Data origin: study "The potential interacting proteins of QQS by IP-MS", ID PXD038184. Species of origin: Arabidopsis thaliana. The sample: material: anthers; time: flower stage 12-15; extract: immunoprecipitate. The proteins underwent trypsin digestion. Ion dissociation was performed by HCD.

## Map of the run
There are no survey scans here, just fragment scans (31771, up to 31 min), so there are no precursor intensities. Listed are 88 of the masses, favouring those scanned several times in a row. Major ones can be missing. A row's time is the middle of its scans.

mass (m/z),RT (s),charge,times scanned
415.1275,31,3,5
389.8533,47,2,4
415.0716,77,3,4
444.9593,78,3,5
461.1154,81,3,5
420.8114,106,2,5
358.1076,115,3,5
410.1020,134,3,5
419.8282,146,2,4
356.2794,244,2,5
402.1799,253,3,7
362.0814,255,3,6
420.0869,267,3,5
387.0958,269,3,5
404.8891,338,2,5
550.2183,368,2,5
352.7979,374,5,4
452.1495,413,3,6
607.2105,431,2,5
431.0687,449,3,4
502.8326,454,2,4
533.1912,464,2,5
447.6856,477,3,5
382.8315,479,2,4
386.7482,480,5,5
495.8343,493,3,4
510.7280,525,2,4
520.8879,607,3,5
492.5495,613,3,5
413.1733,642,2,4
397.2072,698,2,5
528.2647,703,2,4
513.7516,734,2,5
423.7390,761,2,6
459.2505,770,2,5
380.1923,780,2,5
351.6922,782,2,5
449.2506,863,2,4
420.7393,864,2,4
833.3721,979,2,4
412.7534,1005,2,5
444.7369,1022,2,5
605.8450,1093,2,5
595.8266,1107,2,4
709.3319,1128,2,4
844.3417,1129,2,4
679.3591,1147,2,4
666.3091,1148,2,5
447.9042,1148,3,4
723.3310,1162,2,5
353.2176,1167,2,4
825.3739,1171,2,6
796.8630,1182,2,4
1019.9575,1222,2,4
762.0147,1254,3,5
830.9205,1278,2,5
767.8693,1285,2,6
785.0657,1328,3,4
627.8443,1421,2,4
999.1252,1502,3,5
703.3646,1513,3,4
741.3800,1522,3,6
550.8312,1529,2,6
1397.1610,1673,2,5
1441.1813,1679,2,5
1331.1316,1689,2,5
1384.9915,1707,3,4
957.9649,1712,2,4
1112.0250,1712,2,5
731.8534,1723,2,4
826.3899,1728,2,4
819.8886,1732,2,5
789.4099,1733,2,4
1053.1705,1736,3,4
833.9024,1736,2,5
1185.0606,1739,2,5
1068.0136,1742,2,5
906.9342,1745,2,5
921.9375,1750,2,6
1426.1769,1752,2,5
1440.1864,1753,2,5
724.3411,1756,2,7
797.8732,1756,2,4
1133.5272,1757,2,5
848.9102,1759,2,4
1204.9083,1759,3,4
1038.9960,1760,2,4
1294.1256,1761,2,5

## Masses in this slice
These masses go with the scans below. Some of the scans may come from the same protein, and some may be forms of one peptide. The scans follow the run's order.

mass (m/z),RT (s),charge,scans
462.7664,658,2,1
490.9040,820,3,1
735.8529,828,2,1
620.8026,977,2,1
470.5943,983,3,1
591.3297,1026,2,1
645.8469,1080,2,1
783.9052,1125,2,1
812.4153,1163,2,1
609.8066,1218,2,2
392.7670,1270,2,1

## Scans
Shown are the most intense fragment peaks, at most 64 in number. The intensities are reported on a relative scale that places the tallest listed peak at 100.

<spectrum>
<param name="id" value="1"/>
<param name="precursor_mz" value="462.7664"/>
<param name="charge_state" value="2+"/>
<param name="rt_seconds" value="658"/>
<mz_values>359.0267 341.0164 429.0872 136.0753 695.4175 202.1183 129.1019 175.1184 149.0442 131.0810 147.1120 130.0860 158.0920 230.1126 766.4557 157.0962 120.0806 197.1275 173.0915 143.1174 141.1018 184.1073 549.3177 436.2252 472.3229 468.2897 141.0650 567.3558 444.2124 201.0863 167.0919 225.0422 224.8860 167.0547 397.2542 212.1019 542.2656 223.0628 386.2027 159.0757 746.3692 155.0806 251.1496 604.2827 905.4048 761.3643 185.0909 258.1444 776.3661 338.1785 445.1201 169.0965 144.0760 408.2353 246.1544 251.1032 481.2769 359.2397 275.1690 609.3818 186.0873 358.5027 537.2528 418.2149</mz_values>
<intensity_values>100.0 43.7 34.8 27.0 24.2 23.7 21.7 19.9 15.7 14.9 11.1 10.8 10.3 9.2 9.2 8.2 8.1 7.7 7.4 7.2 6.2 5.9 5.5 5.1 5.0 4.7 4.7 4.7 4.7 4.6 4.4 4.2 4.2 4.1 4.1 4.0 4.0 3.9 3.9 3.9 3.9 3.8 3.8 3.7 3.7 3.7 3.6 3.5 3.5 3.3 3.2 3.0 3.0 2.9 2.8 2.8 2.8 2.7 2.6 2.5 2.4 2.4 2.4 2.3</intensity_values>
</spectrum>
Assigned peaks:
147.1120,y1
397.2542,y3
468.2897,y4
567.3558,y5
695.4175,y7
766.4557,y8
159.0757,b1
230.1126,b2
129.1019,y1-H2O
130.0860,y1-NH3
212.1019,b2-H2O
131.0810,a1
202.1183,a2
Best candidate: (cam)-TAGAVAHLK
Confidence: highly likely, 85%
Source protein: T-complex protein 1 subunit theta (CCT8, Q94K05)

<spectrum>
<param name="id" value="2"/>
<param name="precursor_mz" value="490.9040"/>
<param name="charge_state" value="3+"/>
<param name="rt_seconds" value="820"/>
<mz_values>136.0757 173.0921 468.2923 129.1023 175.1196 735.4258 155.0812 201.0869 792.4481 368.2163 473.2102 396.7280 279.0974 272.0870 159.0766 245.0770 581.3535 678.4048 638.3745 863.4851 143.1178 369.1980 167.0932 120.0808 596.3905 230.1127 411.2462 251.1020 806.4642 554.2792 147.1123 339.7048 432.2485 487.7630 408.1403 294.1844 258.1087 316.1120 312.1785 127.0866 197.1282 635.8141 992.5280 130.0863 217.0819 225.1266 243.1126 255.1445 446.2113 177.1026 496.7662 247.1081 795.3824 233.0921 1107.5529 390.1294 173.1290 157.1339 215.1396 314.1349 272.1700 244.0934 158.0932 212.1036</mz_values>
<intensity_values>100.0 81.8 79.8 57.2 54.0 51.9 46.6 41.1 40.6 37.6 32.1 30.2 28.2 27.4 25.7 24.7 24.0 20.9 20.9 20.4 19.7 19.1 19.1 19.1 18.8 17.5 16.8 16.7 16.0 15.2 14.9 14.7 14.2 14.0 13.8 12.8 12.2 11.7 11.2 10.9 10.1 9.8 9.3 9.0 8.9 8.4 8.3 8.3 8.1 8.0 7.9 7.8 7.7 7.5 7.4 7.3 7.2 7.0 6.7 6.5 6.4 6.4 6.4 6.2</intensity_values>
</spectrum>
Assigned peaks:
175.1196,y1
369.1980,y2
581.3535,y4
638.3745,y5
735.4258,y6
368.2163,y6^2
792.4481,y7
396.7280,y7^2
863.4851,y8
432.2485,y8^2
992.5280,y9
496.7662,y9^2
1107.5529,y10
554.2792,y10^2
635.8141,y11^2
201.0869,b2
158.0932,y1-NH3
487.7630,y9-H2O^2
173.0921,a2
127.0866,internal-GP-CO
155.0812,internal-GP
212.1036,internal-GPG
217.0819,internal-DE-CO
245.0770,internal-DE
251.1020,internal-YD-CO
258.1087,internal-EAG
279.0974,internal-YD
316.1120,internal-DEA
390.1294,internal-EYD-H2O
408.1403,internal-EYD
136.0757,imm Y
Best candidate: AEYDEAGPGIVH(cam)R
Confidence: about even, 45%
Source protein: Actin-8 (ACT8, Q96293) (or a close relative), if the peptide is right

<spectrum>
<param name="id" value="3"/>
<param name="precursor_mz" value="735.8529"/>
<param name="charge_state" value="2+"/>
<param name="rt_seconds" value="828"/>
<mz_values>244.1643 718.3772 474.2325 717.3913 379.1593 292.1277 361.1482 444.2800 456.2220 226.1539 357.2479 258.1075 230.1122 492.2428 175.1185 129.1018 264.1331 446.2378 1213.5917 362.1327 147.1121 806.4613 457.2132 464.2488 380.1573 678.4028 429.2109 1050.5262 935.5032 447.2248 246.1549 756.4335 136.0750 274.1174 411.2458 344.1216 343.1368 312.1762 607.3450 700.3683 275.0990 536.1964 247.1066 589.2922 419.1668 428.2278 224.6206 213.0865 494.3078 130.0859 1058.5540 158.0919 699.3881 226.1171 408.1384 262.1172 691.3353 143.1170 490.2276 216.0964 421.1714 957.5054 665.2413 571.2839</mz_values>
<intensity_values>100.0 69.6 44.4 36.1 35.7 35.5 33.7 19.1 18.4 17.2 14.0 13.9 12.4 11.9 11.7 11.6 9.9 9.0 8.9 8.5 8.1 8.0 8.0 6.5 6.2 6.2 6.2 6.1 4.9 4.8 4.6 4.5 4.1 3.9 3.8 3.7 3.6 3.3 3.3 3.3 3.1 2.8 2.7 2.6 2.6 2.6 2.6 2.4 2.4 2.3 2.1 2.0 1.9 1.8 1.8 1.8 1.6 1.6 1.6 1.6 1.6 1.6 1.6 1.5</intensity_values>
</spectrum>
Assigned peaks:
175.1185,y1
312.1762,y2
411.2458,y3
678.4028,y6
806.4613,y8
935.5032,y9
1050.5262,y10
1213.5917,y11
258.1075,b2
421.1714,b3
536.1964,b4
665.2413,b5
158.0919,y1-NH3
230.1122,a2
136.0750,imm Y
Best candidate: (cam)-AEYDEAGPGIVHR
Confidence: less likely, 20%
Other candidates: AE(cam)YDEAGPGIVHR - less likely, 15%
The fragments leave the site open.
Source protein: Actin-8 (ACT8, Q96293) (or a close relative), if the peptide is right

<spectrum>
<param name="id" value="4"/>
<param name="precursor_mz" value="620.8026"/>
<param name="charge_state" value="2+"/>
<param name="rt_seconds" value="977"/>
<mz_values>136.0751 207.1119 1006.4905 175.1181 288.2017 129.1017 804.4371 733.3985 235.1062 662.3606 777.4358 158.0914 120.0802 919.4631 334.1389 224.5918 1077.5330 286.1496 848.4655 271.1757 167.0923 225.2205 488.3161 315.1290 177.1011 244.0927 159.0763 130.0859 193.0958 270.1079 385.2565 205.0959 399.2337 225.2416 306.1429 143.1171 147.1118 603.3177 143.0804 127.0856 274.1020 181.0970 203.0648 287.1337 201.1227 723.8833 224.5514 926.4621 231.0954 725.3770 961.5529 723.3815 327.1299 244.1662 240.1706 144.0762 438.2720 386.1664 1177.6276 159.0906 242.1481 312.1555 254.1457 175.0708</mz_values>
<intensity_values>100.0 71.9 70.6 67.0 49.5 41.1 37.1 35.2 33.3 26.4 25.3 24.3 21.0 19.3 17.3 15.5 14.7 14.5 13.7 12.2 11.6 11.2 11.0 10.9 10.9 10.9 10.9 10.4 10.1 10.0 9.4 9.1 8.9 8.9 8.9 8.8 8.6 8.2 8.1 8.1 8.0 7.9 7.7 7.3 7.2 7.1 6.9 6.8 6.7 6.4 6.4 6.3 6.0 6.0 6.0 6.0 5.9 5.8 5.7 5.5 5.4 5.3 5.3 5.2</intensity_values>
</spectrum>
Assigned peaks:
175.1181,y1
288.2017,y2
488.3161,y4
662.3606,y5
733.3985,y6
804.4371,y7
919.4631,y8
1006.4905,y9
1077.5330,y10
235.1062,b2
158.0914,y1-NH3
271.1757,y2-NH3
207.1119,a2
143.0804,internal-AA
159.0763,internal-AS
175.0708,internal-SD-CO
201.1227,internal-TV
203.0648,internal-SD
274.1020,internal-ASD
136.0751,imm Y
Best candidate: YASDAAC(pam)TVLR
Confidence: highly likely, 90%
Source protein: T-complex protein 1 subunit theta (CCT8, Q94K05)

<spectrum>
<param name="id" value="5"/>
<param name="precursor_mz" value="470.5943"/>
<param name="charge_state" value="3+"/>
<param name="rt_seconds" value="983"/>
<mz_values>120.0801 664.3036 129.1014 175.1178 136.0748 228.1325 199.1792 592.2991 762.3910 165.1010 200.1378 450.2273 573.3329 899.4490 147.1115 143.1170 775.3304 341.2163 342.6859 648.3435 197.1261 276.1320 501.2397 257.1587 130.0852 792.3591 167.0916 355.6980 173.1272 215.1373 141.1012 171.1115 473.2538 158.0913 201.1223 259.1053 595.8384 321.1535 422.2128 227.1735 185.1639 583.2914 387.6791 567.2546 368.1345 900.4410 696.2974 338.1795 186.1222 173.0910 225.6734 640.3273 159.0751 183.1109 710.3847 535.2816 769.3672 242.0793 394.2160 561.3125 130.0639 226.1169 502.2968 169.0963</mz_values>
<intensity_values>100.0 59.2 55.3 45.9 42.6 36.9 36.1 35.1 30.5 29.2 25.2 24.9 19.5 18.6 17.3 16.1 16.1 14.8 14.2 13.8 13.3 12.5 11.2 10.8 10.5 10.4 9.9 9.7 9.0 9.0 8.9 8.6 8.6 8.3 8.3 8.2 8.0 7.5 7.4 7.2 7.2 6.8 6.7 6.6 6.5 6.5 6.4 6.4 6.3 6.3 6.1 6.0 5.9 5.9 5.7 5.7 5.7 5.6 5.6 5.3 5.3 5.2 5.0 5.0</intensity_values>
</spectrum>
Assigned peaks:
175.1178,y1
561.3125,y4
648.3435,y5
762.3910,y6
899.4490,y7
450.2273,y7^2
535.2816,y9^2
592.2991,y11^2
227.1735,b2
341.2163,b4
158.0913,y1-NH3
257.1587,y2-NH3
583.2914,y11-H2O^2
640.3273,y12-NH3^2
199.1792,a2
228.1325,internal-LGG
422.2128,internal-GLHN
Best candidate: LLGGGLHNSC(pam)IVR
Confidence: more likely than not, 75%
Source protein: T-complex protein 1 subunit theta (CCT8, Q94K05), if the peptide is right

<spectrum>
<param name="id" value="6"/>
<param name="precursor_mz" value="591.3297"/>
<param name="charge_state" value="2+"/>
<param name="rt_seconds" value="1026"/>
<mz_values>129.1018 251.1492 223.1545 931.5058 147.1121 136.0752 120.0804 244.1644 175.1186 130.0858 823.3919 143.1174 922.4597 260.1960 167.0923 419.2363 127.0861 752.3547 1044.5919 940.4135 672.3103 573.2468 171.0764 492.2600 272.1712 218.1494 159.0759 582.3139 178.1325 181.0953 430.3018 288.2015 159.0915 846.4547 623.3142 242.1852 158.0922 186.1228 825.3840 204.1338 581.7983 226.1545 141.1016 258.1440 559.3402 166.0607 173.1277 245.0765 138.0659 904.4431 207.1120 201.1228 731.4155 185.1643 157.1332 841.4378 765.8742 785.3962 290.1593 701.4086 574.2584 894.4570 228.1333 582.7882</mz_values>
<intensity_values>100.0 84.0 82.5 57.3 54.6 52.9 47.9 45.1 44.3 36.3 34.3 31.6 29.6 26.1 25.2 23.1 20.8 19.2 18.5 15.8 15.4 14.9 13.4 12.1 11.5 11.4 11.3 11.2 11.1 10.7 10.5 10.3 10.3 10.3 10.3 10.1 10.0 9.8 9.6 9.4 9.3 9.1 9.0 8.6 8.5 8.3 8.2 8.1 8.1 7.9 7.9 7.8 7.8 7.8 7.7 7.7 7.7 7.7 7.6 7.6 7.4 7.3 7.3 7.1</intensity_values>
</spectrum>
Assigned peaks:
147.1121,y1
260.1960,y2
430.3018,y4
559.3402,y5
931.5058,y9
1044.5919,y10
251.1492,b2
623.3142,b6
752.3547,b7
823.3919,b8
922.4597,b9
129.1018,y1-H2O
130.0858,y1-NH3
242.1852,y2-H2O
904.4431,b9-H2O
223.1545,a2
258.1440,internal-LSG
Best candidate: HLSGLDEAVIK
Confidence: almost certain, 99%
Source protein: T-complex protein 1 subunit theta (CCT8, Q94K05)

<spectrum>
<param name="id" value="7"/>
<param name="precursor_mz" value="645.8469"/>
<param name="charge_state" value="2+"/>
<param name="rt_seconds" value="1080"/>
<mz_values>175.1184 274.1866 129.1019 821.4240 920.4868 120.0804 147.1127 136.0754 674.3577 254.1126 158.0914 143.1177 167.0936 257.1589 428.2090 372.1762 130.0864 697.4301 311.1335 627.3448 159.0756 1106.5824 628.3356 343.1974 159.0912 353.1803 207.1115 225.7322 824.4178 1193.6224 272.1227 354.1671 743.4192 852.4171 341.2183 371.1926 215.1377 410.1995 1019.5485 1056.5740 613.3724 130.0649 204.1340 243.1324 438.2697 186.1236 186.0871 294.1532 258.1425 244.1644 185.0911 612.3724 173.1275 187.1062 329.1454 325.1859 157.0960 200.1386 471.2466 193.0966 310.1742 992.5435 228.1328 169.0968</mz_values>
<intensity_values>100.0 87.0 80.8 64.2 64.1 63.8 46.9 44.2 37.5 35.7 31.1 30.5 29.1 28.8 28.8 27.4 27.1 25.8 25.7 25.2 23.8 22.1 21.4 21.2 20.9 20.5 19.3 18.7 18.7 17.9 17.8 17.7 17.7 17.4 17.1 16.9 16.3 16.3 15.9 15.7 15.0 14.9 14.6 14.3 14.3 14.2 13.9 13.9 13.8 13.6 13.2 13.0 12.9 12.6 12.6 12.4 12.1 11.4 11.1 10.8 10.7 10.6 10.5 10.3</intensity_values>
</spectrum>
Assigned peaks:
175.1184,y1
821.4240,y8
920.4868,y9
1019.5485,y10
1106.5824,y11
1193.6224,y12
185.0911,b2
272.1227,b3
371.1926,b4
674.3577,b7
158.0914,y1-NH3
254.1126,b3-H2O
353.1803,b4-H2O
157.0960,a2
343.1974,a4
258.1425,internal-AVS
120.0804,imm F
Best candidate: PSSVVFGNAAVSR
Confidence: almost certain, 99%
Source protein: Aspartyl protease family protein 2 (APF2, Q9LNJ3)

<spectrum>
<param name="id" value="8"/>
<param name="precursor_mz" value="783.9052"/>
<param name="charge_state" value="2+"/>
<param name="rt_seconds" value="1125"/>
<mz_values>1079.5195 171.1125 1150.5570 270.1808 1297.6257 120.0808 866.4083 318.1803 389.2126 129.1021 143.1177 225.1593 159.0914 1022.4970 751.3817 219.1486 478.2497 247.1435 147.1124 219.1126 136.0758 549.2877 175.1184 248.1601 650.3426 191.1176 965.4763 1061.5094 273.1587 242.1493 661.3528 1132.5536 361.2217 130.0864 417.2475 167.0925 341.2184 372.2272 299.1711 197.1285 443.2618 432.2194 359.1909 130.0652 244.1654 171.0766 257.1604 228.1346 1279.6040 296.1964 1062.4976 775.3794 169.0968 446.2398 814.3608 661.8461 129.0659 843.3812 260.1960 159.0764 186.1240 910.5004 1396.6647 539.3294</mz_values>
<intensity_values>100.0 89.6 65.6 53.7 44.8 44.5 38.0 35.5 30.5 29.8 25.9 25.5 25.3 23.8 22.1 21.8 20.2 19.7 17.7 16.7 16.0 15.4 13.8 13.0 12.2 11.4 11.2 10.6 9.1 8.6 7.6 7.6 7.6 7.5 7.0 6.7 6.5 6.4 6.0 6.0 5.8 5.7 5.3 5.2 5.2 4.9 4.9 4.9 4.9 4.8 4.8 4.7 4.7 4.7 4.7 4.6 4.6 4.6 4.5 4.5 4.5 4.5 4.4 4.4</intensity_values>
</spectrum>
Assigned peaks:
147.1124,y1
248.1601,y2
478.2497,y4
549.2877,y5
751.3817,y7
866.4083,y8
965.4763,y9
1022.4970,y10
1079.5195,y11
1150.5570,y12
1297.6257,y13
171.1125,b2
270.1808,b3
417.2475,b4
129.1021,y1-H2O
130.0864,y1-NH3
359.1909,y3-H2O
1061.5094,y11-H2O
1062.4976,y11-NH3
1132.5536,y12-H2O
1279.6040,y13-H2O
143.1177,a2
129.0659,internal-AG
191.1176,internal-FA-CO
219.1126,internal-FA
219.1486,internal-VF-CO
247.1435,internal-VF
318.1803,internal-AVF
120.0808,imm F
Best candidate: VAVFAGGVDTTATETK
Confidence: almost certain, 99%
Source protein: T-complex protein 1 subunit theta (CCT8, Q94K05)

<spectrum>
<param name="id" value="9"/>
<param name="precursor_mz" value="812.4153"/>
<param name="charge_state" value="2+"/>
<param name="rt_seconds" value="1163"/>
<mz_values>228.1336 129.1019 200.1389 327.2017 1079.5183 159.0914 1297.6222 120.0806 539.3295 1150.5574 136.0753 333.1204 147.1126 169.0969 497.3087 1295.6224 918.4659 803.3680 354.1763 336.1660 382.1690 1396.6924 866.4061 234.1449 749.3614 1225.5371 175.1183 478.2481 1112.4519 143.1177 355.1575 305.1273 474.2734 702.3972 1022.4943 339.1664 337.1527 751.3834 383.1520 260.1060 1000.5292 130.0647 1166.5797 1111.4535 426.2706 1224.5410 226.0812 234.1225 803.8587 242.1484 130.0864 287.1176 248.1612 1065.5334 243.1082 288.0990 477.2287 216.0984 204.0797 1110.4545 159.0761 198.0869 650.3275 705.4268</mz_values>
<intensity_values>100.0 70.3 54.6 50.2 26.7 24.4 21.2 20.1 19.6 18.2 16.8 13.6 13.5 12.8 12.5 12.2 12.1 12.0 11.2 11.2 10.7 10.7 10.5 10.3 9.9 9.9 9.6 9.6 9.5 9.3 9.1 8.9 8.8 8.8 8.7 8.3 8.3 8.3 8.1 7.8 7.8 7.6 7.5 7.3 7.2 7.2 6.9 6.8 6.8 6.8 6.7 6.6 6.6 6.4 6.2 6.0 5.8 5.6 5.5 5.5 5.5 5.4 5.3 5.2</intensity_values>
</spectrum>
Compared with scan 8, this peptide measures about 57.02 Da heavier. Shared peaks include that scan's y2, y4, y7, y8, y10, y11, y12 and y13. Moved by the same mass: scan 8's b2 to 228.1336, b3 to 327.2017, b4 to 474.2734.
Assigned peaks:
147.1126,y1
248.1612,y2
478.2481,y4
650.3275,y6
751.3834,y7
866.4061,y8
1022.4943,y10
1079.5183,y11
1150.5574,y12
1297.6222,y13
1396.6924,y14
228.1336,b2
327.2017,b3
474.2734,b4
130.0864,y1-NH3
129.1019,a1
200.1389,a2
120.0806,imm F
Best candidate: (cam)-VAVFAGGVDTTATETK
Confidence: more likely than not, 70%
Source protein: T-complex protein 1 subunit theta (CCT8, Q94K05), if the peptide is right

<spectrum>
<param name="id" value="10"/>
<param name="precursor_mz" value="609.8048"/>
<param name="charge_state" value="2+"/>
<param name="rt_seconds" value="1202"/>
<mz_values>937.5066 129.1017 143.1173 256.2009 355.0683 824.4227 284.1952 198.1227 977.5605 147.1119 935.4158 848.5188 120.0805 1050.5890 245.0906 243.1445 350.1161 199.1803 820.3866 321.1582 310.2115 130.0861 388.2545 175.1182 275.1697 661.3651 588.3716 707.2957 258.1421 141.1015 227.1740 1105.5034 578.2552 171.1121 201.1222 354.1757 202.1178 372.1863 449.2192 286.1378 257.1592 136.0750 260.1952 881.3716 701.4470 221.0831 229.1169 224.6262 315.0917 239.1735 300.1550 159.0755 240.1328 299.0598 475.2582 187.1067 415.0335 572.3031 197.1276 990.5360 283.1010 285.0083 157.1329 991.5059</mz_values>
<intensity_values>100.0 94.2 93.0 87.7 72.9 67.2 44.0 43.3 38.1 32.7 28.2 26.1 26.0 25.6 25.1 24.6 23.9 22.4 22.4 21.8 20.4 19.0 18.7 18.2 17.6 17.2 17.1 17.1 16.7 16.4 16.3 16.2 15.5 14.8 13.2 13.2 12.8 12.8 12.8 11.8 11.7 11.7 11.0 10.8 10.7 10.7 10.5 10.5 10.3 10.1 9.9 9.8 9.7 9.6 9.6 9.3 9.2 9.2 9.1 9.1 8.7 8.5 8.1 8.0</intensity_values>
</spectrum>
Assigned peaks:
147.1119,y1
321.1582,y2
449.2192,y4
578.2552,y5
707.2957,y6
820.3866,y7
935.4158,y8
1105.5034,y10
171.1121,b2
284.1952,b3
129.1017,y1-H2O
130.0861,y1-NH3
143.1173,a2
256.2009,a3
286.1378,internal-GID
Best candidate: LGIDLEEGAC(pam)K
Confidence: more likely than not, 75%
Source protein: T-complex protein 1 subunit theta (CCT8, Q94K05), if the peptide is right

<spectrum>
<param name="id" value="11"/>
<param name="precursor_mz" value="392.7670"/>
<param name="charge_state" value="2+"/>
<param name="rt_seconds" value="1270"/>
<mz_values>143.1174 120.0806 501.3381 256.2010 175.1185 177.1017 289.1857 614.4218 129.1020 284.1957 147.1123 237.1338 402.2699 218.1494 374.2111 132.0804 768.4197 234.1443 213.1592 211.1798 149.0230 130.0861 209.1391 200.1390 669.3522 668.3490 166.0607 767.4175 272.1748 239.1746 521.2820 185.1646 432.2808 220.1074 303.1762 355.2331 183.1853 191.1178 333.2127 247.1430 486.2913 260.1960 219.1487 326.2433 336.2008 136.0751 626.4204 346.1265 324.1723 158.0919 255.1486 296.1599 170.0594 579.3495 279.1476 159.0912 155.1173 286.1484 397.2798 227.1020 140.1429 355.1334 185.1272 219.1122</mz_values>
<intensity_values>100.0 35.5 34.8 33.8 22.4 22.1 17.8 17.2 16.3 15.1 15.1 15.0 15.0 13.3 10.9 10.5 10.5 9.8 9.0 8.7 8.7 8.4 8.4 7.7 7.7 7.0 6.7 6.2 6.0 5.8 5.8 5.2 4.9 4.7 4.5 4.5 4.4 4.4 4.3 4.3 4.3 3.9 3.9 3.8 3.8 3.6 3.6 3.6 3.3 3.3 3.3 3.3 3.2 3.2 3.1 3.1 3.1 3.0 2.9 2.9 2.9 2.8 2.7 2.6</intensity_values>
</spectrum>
Assigned peaks:
147.1123,y1
218.1494,y2
289.1857,y3
402.2699,y4
501.3381,y5
614.4218,y6
284.1957,b2
129.1020,y1-H2O
130.0861,y1-NH3
200.1390,y2-H2O
143.1174,a1
256.2010,a2
185.1272,internal-LA
185.1646,internal-LV-CO
213.1592,internal-LV
326.2433,internal-LVL
355.2331,internal-VLAA
397.2798,internal-LVLA
Best candidate: (cam)-LLVLAAK
Confidence: highly likely, 90%
Source protein: T-complex protein 1 subunit theta (CCT8, Q94K05)

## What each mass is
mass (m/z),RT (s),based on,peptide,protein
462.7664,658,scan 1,(cam)-TAGAVAHLK,CCT8
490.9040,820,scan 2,AEYDEAGPGIVH(cam)R (only a guess),"ACT8 (or a close relative), if the peptide is right"
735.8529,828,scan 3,(cam)-AEYDEAGPGIVHR (only a guess),"ACT8 (or a close relative), if the peptide is right"
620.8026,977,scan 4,YASDAAC(pam)TVLR,CCT8
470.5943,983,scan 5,LLGGGLHNSC(pam)IVR (uncertain),"CCT8, if the peptide is right"
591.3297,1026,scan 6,HLSGLDEAVIK,CCT8
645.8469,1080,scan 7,PSSVVFGNAAVSR,APF2
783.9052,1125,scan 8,VAVFAGGVDTTATETK,CCT8
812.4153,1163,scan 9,(cam)-VAVFAGGVDTTATETK (uncertain),"CCT8, if the peptide is right"
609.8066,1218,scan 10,LGIDLEEGAC(pam)K (uncertain),"CCT8, if the peptide is right"
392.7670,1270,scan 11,(cam)-LLVLAAK,CCT8

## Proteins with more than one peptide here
- Scans 1, 4, 6, 8 and 11: 5 peptides of T-complex protein 1 subunit theta (CCT8, Q94K05). These scans cover residues 21-31, 85-91, 242-257, 330-338 and 511-521 of its 549 residues. Scans 5, 9 and 10 may belong here too.